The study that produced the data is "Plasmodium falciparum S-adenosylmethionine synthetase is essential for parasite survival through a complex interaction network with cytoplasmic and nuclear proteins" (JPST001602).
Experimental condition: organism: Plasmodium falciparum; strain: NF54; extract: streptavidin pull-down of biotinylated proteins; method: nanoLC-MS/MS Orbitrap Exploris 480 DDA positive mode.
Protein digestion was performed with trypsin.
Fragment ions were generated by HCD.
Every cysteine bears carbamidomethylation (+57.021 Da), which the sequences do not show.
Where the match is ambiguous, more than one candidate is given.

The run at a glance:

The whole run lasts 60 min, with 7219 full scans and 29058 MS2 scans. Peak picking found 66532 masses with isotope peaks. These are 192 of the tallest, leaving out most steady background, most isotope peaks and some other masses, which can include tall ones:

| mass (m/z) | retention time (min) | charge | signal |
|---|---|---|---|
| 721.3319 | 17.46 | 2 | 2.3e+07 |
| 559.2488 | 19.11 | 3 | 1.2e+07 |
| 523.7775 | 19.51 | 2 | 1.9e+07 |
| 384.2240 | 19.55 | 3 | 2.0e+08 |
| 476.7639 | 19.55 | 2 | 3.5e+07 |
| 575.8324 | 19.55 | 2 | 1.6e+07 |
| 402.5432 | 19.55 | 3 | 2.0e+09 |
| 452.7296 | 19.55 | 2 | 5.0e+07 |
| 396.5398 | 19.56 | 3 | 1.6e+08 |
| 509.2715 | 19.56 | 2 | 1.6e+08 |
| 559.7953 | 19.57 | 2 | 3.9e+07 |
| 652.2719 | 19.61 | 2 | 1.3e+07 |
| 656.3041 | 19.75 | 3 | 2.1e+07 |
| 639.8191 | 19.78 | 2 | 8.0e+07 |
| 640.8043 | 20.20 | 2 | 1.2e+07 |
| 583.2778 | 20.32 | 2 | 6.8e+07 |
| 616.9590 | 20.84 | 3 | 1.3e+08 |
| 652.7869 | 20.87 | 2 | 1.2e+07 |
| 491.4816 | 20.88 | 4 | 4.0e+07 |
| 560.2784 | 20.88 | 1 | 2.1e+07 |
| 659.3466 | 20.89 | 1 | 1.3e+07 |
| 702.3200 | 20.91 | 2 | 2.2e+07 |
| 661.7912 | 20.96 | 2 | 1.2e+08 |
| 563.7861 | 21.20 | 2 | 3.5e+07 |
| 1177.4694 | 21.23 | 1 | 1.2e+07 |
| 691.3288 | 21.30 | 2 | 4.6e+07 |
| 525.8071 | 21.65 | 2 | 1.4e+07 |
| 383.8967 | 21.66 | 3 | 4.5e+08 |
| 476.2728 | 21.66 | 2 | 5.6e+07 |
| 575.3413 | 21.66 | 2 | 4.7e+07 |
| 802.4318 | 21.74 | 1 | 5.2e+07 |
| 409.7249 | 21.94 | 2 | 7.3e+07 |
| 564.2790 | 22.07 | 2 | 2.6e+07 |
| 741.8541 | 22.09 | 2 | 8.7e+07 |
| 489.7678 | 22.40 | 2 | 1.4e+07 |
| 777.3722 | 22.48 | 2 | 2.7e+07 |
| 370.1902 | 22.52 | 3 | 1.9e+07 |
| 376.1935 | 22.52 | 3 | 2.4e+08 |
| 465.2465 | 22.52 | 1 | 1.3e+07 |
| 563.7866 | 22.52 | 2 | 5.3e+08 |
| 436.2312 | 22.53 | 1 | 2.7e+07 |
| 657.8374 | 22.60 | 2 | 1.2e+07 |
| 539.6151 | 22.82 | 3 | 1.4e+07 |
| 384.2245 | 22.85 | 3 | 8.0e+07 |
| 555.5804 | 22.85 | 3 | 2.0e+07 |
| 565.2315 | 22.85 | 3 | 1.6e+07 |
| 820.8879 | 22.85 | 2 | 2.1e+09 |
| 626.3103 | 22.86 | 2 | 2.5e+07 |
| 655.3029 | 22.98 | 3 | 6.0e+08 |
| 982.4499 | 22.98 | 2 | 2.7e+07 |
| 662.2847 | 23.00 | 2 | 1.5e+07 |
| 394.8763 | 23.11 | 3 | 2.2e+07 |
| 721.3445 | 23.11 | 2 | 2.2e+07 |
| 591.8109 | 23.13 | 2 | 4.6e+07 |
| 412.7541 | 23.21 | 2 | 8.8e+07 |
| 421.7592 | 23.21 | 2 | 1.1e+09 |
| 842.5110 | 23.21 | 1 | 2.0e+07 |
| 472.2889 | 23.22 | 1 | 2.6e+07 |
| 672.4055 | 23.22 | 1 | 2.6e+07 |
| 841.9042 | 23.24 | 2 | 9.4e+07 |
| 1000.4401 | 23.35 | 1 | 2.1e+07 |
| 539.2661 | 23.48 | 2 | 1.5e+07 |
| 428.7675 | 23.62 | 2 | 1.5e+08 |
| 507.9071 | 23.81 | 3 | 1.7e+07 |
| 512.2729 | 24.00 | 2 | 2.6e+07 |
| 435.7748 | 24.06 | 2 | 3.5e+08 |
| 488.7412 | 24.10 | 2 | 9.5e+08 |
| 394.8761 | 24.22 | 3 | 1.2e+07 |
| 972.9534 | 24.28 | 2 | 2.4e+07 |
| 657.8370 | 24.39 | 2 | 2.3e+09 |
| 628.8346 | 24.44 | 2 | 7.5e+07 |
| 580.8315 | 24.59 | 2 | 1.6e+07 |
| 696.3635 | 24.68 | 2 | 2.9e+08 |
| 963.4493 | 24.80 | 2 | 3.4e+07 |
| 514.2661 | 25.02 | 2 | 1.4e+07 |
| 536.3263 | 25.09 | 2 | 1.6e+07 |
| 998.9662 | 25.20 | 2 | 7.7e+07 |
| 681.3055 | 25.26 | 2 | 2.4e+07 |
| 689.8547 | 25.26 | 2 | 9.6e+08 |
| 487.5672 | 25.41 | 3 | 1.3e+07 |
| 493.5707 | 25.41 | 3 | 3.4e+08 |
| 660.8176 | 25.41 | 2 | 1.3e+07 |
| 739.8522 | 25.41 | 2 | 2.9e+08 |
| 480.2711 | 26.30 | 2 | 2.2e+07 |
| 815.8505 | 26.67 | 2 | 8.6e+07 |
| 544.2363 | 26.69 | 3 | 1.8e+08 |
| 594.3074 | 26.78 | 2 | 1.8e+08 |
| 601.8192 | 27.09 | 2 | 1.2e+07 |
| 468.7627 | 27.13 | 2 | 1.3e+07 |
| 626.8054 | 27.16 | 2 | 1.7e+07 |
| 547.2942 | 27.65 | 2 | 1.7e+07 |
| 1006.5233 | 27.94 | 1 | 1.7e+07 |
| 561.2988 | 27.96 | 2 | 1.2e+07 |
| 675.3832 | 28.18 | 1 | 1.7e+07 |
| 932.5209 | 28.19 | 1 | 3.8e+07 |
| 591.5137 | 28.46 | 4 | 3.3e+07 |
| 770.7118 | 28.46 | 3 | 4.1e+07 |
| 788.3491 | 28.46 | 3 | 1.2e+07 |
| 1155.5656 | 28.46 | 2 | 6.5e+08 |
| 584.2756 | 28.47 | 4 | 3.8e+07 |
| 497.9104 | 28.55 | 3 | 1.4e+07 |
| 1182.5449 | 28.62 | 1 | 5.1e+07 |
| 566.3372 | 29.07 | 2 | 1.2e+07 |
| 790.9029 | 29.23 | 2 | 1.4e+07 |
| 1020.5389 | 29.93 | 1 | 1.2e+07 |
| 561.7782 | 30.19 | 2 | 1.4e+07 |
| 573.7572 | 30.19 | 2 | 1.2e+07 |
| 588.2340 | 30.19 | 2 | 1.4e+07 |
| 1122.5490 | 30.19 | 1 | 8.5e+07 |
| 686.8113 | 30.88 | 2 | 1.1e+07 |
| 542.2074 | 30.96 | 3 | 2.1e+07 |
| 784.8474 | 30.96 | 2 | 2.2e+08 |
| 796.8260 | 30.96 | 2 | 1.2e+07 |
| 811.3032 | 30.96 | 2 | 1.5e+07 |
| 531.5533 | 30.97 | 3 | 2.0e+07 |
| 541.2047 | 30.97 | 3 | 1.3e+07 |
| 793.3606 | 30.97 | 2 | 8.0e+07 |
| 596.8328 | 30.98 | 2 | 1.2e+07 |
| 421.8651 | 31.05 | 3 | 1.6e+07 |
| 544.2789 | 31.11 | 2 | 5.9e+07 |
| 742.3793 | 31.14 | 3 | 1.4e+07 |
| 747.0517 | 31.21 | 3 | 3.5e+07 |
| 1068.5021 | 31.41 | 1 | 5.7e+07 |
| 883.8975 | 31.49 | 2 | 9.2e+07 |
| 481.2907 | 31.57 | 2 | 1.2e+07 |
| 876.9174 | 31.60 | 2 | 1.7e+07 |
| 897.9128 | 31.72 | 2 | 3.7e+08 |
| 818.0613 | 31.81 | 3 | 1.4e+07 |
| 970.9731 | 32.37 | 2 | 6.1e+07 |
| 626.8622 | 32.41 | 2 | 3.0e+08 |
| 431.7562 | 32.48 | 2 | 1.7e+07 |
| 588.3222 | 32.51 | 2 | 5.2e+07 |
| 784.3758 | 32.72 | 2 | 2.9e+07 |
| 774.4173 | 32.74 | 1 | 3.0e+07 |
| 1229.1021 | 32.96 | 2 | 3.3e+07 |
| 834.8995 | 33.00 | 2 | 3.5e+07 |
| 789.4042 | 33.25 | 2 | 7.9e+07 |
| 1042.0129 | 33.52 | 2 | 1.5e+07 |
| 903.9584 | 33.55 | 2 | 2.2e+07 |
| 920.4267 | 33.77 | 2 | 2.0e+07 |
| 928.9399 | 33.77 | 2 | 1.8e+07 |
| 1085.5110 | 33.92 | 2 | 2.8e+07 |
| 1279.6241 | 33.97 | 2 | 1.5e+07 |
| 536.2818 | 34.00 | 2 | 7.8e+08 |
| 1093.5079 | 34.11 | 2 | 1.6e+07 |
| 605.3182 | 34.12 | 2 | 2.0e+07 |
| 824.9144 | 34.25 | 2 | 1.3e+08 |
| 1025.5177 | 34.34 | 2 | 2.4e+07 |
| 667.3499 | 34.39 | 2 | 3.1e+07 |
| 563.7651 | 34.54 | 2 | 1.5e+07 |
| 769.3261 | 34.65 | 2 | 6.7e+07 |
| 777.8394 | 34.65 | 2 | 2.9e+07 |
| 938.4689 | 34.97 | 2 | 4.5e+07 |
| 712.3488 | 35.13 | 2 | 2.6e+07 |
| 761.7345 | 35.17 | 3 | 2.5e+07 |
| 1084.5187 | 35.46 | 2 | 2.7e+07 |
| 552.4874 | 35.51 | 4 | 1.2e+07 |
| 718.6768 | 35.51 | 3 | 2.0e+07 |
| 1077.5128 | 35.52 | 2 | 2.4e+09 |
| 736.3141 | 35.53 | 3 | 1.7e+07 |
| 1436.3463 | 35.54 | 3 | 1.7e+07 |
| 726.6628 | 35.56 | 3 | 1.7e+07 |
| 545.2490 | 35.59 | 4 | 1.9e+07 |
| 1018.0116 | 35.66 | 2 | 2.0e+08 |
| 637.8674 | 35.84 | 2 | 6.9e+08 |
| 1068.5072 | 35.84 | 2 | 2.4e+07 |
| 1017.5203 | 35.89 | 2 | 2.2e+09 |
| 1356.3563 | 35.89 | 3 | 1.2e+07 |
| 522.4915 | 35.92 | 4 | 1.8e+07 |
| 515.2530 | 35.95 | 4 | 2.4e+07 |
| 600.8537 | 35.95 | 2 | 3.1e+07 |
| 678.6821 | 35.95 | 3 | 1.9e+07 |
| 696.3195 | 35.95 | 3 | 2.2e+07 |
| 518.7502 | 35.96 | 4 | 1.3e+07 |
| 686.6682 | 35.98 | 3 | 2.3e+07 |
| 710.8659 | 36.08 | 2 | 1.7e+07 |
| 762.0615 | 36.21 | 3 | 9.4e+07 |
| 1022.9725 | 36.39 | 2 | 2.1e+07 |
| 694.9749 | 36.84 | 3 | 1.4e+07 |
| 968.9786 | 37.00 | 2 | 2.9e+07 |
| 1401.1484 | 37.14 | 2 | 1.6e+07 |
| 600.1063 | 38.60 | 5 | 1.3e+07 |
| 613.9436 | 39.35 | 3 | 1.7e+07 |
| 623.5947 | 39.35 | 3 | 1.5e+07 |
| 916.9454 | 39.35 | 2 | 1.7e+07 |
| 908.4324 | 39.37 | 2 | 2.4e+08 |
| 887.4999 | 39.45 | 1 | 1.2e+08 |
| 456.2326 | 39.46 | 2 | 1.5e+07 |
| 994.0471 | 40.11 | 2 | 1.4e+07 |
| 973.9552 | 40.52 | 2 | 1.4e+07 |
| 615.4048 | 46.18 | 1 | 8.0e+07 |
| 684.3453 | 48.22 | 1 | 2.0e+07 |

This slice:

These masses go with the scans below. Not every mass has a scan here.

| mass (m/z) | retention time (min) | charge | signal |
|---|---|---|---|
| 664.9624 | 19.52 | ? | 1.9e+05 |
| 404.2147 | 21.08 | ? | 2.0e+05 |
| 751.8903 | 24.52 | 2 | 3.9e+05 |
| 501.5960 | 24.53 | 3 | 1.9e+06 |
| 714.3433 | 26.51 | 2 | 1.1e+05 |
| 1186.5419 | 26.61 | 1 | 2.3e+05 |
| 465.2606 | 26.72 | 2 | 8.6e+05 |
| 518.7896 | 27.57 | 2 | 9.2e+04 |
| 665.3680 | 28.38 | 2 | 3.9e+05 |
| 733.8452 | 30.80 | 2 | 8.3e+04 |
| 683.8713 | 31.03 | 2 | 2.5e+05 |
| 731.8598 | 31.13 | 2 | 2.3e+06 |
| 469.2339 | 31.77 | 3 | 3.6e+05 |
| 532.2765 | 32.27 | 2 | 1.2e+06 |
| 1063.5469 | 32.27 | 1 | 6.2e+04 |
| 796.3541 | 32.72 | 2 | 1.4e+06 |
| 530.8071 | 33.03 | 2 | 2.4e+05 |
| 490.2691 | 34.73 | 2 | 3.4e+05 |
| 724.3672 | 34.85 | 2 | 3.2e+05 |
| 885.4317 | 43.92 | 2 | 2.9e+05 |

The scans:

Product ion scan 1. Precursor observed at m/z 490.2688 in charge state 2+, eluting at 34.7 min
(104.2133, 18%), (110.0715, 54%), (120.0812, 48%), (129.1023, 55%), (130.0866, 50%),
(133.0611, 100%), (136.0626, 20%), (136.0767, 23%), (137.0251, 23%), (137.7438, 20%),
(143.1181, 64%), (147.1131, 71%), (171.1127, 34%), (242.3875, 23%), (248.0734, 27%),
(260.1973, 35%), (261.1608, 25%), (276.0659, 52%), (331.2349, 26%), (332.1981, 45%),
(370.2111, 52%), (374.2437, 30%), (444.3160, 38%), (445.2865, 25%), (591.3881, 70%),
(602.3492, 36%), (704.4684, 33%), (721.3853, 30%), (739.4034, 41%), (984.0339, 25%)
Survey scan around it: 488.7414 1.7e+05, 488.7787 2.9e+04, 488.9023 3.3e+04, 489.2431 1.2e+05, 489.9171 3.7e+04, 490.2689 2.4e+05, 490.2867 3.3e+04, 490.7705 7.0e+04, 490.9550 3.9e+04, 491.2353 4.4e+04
Peak labels: y1 +K = 147.1131; y2 +L = 260.1973; y3 +A = 331.2349; y4 +L = 444.3160; y5 +F = 591.3881; y6 +I = 704.4684; b2 +DC = 276.0659; y1-H2O = 129.1023; y1-NH3 = 130.0866; a2 = 248.0734; internal FLA = 332.1981; internal IFL = 374.2437; immonium F = 120.0812
Candidate: DCIFLALK
Confidence in the match: confident

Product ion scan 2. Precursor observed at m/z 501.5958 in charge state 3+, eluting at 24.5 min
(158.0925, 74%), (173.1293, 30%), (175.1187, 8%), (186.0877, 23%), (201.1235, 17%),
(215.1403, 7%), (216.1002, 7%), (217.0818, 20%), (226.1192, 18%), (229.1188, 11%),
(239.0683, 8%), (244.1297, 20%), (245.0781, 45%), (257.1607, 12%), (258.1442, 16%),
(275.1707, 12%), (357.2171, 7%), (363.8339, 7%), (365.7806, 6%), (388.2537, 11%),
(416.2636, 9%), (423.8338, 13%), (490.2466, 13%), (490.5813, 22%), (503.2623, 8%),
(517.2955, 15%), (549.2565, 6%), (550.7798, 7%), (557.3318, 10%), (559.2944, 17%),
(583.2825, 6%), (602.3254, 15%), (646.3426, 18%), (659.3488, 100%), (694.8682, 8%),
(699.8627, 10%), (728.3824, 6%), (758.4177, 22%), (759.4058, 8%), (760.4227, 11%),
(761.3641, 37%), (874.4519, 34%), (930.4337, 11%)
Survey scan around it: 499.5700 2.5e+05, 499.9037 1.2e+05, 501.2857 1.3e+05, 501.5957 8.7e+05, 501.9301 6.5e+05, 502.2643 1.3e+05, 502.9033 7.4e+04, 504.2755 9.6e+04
Peak labels: y2 +QK = 275.1707; y3 +L = 388.2537; y4 +E = 517.2955; y5 +E = 646.3426; y6 +D = 761.3641; y7 +I = 874.4519; y9^2 +DK = 559.2944; y11^2 +SL = 659.3488; y12^2 +A = 694.8682; b2 +NA = 186.0877; y2-H2O = 257.1607; y2-NH3 = 258.1442; y9-NH3^2 = 550.7798; b10-H2O^2 = 549.2565; a2 = 158.0925; internal SL-CO = 173.1293; internal SL = 201.1235; internal DE-CO = 217.0818; internal LD = 229.1188; internal DK = 244.1297; internal DE = 245.0781
Candidate: NASLDKIDEELQK
Confidence in the match: confident

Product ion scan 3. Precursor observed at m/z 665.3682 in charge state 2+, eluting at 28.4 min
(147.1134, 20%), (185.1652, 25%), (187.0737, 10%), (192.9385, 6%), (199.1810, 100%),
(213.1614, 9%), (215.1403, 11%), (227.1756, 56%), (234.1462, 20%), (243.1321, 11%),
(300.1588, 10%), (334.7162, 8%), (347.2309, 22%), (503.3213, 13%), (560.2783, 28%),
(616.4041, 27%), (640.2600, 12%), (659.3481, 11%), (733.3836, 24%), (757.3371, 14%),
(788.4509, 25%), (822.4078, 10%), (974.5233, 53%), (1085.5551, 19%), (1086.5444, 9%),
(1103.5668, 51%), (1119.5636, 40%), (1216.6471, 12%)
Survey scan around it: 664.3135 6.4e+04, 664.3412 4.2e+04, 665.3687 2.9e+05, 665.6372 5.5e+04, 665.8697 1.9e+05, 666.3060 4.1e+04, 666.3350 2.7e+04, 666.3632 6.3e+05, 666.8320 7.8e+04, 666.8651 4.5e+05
Peak labels: y1 +K = 147.1134; y2 +S = 234.1462; y3 +I = 347.2309; y5 +GV = 503.3213; y6 +L = 616.4041; y8 +GD = 788.4509; y10 +GE = 974.5233; y11 +E = 1103.5668; y12 +L = 1216.6471; b2 +IL = 227.1756; y11-H2O = 1085.5551; y11-NH3 = 1086.5444; a2 = 199.1810; internal VI-CO = 185.1652; internal EG = 187.0737; internal VI = 213.1614; internal LEG = 300.1588
Candidate: ILEGEGDLGVISK
Confidence in the match: confident

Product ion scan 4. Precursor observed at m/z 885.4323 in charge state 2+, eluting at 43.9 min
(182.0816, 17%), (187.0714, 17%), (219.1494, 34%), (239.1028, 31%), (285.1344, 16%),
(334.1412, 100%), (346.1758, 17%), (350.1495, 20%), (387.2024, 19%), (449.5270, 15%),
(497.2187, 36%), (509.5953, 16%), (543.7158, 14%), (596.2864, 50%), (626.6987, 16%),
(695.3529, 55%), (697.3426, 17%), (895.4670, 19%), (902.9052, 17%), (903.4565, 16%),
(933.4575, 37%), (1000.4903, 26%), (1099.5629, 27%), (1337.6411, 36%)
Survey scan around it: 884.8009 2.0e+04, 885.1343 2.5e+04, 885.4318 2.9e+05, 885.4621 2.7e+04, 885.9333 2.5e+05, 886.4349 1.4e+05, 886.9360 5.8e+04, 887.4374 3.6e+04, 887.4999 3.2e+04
Peak labels: y1 +Y = 182.0816; y2 +G = 239.1028; y8 = 933.4575; y12 = 1337.6411; b2 +AD = 187.0714; b3 +F = 334.1412; internal PDHF = 497.2187; internal PDHFV = 596.2864; internal PDHFVV = 695.3529
Candidate: ADFVGFSIPDHFVVGY
Confidence in the match: probable

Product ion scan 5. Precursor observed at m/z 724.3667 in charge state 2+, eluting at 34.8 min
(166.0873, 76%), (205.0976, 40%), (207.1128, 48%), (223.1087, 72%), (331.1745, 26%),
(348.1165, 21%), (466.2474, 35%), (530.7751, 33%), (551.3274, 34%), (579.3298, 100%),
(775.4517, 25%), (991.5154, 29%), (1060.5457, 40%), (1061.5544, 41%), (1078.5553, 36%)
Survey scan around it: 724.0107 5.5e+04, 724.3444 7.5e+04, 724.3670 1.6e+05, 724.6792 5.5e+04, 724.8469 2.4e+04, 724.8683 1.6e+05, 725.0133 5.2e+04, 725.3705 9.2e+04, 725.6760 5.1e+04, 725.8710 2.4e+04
Peak labels: y1 +F = 166.0873; y2 +G = 223.1087; b4 = 466.2474; b5 +L = 579.3298; b7 +PV = 775.4517; b9 +SE = 991.5154; b10 +S = 1078.5553; y2-H2O = 205.0976; b10-H2O = 1060.5457; b10-H2O^2 = 530.7751; b10-H2O iso1 = 1061.5544
Candidate: IQSHLPVSESFGF
Confidence in the match: confident

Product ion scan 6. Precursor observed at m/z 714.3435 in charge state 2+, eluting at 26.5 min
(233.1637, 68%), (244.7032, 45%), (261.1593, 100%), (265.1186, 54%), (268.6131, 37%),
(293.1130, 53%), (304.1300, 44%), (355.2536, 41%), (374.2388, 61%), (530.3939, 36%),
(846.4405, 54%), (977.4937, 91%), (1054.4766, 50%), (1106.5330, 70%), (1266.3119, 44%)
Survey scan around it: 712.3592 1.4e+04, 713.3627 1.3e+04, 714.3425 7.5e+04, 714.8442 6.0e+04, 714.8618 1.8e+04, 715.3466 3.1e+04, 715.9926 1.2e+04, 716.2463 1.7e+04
Peak labels: y2 +NK = 261.1593; y3 +I = 374.2388; y7 = 846.4405; y8 +M = 977.4937; y9 +E = 1106.5330; b3-H2O = 304.1300; internal YE-CO = 265.1186; internal YE = 293.1130
Candidate: ASYEMEETLINK
Confidence in the match: probable

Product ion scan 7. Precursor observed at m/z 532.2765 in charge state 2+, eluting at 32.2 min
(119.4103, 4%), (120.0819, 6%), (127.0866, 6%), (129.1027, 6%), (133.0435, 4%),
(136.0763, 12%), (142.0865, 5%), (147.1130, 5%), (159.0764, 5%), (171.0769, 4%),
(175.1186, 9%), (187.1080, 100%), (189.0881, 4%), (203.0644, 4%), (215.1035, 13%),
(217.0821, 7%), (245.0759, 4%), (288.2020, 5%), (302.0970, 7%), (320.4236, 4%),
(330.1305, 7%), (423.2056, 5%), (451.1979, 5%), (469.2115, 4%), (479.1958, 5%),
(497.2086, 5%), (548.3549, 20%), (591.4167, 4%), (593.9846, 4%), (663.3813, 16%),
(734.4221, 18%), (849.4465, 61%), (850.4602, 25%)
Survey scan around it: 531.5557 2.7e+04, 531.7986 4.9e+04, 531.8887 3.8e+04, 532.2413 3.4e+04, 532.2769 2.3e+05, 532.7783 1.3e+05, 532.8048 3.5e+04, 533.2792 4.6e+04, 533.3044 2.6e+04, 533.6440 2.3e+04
Peak labels: y1 +R = 175.1186; y2 +I = 288.2020; y4 +LF = 548.3549; y5 +D = 663.3813; y6 +A = 734.4221; y7 +D = 849.4465; b2 +DV = 215.1035; b3 +D = 330.1305; a2 = 187.1080; internal DAD = 302.0970; immonium F = 120.0819
Candidate: DVDADLFIR
Confidence in the match: confident

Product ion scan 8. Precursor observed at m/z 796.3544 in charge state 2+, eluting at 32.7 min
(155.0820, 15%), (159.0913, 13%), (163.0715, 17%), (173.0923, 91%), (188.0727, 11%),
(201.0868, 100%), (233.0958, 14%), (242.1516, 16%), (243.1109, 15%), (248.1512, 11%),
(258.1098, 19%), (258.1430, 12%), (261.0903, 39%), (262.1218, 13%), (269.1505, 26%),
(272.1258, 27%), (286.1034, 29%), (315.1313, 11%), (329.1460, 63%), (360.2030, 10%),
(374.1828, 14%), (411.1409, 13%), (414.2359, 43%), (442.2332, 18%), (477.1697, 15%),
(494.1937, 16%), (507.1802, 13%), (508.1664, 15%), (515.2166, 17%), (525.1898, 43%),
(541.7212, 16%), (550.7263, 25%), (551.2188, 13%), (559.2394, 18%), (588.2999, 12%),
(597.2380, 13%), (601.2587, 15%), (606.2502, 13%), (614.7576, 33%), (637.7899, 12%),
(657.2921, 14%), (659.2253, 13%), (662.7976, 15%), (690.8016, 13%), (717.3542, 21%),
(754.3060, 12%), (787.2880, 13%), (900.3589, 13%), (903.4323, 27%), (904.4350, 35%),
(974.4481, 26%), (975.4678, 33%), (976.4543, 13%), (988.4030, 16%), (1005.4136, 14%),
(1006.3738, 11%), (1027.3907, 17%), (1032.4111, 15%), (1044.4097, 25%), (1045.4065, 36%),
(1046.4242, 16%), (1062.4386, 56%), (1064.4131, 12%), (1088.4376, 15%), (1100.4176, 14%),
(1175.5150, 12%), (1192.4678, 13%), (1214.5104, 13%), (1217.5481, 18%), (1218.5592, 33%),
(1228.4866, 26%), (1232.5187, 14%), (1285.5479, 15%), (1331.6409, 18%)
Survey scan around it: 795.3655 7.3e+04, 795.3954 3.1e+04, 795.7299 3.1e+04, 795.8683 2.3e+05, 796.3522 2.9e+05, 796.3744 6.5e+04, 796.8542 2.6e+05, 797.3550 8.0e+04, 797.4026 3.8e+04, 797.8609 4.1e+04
Peak labels: y3 +QGR = 360.2030; y5 +DL = 588.2999; y6 +E = 717.3542; y7 +W = 903.4323; y10 +N[Deamidated]EA = 1218.5592; y11 +L = 1331.6409; b2 +ME = 261.0903; b10 = 1232.5187; y10-NH3^2 = 601.2587; b10-H2O = 1214.5104; a2 = 233.0958; immonium W = 159.0913
Candidate: MELN[Deamidated]EAWEDLQGR
Confidence in the match: possible

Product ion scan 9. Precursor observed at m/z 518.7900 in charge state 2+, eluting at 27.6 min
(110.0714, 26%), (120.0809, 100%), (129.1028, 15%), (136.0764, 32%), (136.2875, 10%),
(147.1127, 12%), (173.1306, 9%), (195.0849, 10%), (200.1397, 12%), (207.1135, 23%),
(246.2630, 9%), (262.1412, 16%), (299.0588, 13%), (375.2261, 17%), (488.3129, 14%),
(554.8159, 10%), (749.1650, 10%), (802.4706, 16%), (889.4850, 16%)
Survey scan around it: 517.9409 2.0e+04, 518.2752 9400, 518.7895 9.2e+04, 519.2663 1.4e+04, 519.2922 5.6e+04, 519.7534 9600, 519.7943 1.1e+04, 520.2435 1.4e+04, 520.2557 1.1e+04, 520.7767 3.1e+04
Peak labels: y1 +K = 147.1127; y2 +D = 262.1412; y3 +L = 375.2261; y4 +L = 488.3129; y7 +NSI = 802.4706; y1-H2O = 129.1028; a2 = 207.1135; immonium F = 120.0809
Candidate: FSNSILLDK
Confidence in the match: confident

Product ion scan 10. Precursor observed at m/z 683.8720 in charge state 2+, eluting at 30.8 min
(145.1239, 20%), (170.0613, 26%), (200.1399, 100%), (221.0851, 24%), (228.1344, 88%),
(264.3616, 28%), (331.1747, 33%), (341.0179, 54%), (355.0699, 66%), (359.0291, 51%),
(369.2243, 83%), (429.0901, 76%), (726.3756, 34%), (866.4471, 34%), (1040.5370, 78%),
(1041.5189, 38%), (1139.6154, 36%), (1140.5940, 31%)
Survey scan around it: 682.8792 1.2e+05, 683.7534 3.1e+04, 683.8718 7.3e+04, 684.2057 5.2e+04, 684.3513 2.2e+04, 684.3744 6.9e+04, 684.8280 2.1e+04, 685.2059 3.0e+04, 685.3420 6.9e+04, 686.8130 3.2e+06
Peak labels: y3 +PPR = 369.2243; y6 +DEI = 726.3756; y9 +NSL = 1040.5370; y10 +V = 1139.6154; b2 +NL = 228.1344; a2 = 200.1399
Candidate: NLVNSLDEIPPR
Confidence in the match: probable

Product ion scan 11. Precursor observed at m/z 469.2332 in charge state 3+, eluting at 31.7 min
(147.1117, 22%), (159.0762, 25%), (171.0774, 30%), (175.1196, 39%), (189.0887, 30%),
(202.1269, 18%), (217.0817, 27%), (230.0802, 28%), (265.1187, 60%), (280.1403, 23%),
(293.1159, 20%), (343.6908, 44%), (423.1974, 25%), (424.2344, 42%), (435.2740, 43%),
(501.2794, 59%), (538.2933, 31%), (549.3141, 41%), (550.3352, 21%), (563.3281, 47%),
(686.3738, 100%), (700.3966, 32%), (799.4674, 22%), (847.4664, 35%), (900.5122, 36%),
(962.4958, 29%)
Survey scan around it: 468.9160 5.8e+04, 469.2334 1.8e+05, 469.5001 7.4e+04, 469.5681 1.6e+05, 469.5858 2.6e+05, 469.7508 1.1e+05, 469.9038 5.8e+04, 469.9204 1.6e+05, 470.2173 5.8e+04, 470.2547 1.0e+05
Peak labels: y1 +R = 175.1196; y3 +FL = 435.2740; y4 +Q = 563.3281; y5 +H = 700.3966; y6 +F = 847.4664; y6^2 = 424.2344; y7 +D = 962.4958; y8^2 +L = 538.2933; b2 +TD = 217.0817; a2 = 189.0887
Candidate: TDNLDFHQFLR
Confidence in the match: confident
Another precursor seems to contribute: YEITTIHNLFR (3+), giving b2 = 293.1159; y4 = 549.3141; y5 = 686.3738; y6 = 799.4674; y7 = 900.5122

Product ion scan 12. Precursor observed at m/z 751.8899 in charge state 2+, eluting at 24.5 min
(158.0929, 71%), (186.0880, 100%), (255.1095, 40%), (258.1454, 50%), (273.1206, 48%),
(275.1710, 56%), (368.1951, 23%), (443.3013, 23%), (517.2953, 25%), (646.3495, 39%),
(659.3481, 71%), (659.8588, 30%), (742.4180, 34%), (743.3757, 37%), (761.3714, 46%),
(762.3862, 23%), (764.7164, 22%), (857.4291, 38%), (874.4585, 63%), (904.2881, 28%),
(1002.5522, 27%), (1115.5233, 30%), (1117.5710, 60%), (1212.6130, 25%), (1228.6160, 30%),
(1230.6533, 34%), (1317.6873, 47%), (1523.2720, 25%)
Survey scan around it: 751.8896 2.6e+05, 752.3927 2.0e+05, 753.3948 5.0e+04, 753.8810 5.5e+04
The same neutral mass as scan 2, at another charge and at about the same time. The peaks in common include that scan's b2, y2, y4, y5, y6, y7 and y11^2.
Peak labels: y2 +QK = 275.1710; y4 +EL = 517.2953; y5 +E = 646.3495; y6 +D = 761.3714; y7 +I = 874.4585; y8 +K = 1002.5522; y9 +D = 1117.5710; y10 +L = 1230.6533; y11 +S = 1317.6873; y11^2 = 659.3481; b2 +NA = 186.0880; b3 +S = 273.1206; b7 = 742.4180; b8 +D = 857.4291; b10 +EE = 1115.5233; b11 +L = 1228.6160; y2-NH3 = 258.1454; b3-H2O = 255.1095; b4-H2O = 368.1951; a2 = 158.0929; parent-NH3^2 = 743.3757
Candidate: NASLDKIDEELQK
Confidence in the match: confident

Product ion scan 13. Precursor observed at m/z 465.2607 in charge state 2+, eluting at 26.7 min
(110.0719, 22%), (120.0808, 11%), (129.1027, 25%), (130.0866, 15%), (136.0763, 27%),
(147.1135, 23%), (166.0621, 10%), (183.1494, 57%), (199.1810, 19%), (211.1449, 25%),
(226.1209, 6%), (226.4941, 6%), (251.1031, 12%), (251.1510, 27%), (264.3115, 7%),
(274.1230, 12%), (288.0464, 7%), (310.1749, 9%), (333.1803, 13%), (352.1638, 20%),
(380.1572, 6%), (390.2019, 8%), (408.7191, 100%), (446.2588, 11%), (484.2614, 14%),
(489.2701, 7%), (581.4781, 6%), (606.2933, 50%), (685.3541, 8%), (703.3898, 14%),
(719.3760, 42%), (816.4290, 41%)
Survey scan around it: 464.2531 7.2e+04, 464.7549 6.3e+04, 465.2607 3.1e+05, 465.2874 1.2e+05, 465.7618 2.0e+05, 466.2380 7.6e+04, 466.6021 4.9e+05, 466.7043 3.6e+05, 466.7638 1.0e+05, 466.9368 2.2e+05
Peak labels: y1 +K = 147.1135; y3 +AD = 333.1803; y4 +L = 446.2588; y5 +C = 606.2933; y6 +I = 719.3760; y7 +P = 816.4290; y7^2 = 408.7191; b2 +LP = 211.1449; b4 +IC = 484.2614; y1-H2O = 129.1027; y1-NH3 = 130.0866; a2 = 183.1494; internal IC = 274.1230
Candidate: LPICLADK
Confidence in the match: confident

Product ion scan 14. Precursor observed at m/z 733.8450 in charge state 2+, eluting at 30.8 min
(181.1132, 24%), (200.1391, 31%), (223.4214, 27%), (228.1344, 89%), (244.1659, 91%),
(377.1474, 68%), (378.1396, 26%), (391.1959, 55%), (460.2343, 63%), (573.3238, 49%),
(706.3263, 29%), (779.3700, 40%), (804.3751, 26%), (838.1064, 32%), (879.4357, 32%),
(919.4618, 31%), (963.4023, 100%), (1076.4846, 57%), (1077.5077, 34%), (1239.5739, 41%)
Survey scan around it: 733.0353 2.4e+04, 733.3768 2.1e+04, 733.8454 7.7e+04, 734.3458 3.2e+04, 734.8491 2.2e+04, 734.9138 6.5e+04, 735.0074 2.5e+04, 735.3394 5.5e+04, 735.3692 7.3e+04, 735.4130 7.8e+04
Peak labels: y4 = 460.2343; y5 +I = 573.3238; y8 +CDD = 963.4023; y9 +L = 1076.4846; b2 +IN = 228.1344; b3 +Y = 391.1959; a2 = 200.1391
Candidate: INYLCDDIPMGR
Confidence in the match: probable

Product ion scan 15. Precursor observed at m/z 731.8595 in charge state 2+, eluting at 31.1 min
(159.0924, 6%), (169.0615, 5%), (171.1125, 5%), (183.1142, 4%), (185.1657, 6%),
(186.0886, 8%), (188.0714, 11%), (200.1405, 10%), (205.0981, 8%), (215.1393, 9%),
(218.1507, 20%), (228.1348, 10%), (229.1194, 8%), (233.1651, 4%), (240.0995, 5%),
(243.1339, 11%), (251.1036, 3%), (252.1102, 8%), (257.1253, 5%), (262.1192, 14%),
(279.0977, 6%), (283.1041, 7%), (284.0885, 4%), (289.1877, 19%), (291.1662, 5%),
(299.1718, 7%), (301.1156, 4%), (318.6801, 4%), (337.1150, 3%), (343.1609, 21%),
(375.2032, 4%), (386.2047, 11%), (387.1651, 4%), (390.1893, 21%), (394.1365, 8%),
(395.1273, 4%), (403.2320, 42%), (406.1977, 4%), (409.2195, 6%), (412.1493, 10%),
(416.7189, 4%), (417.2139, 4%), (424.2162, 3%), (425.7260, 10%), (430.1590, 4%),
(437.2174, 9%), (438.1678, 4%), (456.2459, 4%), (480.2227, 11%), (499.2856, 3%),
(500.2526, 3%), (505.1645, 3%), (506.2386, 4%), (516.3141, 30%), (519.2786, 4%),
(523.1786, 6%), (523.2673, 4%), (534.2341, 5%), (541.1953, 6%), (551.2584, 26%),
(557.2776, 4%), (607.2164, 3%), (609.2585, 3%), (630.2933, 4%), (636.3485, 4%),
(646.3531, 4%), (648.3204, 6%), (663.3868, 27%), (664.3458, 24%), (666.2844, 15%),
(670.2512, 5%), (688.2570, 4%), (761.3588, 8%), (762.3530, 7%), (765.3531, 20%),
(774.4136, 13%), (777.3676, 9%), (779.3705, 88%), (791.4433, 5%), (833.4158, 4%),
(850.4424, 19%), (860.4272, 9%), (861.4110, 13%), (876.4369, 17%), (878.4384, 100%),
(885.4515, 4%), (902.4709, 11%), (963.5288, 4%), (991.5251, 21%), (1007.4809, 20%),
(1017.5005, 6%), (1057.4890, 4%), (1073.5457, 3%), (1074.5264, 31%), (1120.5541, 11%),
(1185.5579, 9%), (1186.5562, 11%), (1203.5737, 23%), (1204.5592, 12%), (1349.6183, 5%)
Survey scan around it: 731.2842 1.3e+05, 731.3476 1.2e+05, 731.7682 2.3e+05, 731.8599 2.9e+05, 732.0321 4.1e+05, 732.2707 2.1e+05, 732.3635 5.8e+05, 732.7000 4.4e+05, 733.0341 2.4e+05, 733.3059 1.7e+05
Peak labels: y3 +GSK = 291.1662; y4 +D = 406.1977; y5 +L = 519.2786; y6 +E = 648.3204; y7 +E = 777.3676; y8 +V = 876.4369; y9 +M = 1007.4809; y10 +L = 1120.5541; y12 +DN = 1349.6183; b2 +ID = 229.1194; b3 +N = 343.1609; b4 +L = 456.2459
Candidate: IDNLMVEELDGSK
Confidence in the match: probable

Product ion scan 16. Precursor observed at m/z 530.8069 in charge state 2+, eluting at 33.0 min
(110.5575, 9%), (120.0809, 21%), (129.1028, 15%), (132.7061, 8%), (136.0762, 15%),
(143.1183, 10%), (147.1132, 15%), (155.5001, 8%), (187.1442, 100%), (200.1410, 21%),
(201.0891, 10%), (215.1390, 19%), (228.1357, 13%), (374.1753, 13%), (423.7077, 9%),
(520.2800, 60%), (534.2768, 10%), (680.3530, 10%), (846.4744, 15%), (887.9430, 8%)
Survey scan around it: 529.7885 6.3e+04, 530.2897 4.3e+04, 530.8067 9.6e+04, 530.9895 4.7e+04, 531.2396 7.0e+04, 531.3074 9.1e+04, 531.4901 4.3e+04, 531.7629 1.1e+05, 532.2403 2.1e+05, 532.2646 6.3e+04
Peak labels: y1 +K = 147.1132; y4 +PFE = 520.2800; y7 +NLV = 846.4744; b2 +TI = 215.1390; y1-H2O = 129.1028; a2 = 187.1442; internal IN-CO = 200.1410; internal IN = 228.1357; immonium F = 120.0809
Candidate: TINLVPFEK
Confidence in the match: likely

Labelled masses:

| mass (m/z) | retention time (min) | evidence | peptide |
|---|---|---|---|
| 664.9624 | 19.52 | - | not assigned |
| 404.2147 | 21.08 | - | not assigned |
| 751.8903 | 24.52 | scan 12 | NASLDKIDEELQK |
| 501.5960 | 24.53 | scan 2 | NASLDKIDEELQK |
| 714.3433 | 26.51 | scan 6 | ASYEMEETLINK |
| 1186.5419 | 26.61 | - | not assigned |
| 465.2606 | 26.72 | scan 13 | LPICLADK |
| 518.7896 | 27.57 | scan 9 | FSNSILLDK |
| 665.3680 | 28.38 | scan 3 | ILEGEGDLGVISK |
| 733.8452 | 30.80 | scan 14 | INYLCDDIPMGR |
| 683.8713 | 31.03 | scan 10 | NLVNSLDEIPPR |
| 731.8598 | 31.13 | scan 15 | IDNLMVEELDGSK |
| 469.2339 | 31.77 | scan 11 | TDNLDFHQFLR |
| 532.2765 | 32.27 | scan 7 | DVDADLFIR |
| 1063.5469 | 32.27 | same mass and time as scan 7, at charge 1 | DVDADLFIR |
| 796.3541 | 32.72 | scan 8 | MELN[Deamidated]EAWEDLQGR (only a guess) |
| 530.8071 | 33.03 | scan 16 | TINLVPFEK (uncertain) |
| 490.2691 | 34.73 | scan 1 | DCIFLALK |
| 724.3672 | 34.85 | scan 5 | IQSHLPVSESFGF |
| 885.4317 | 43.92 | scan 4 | ADFVGFSIPDHFVVGY |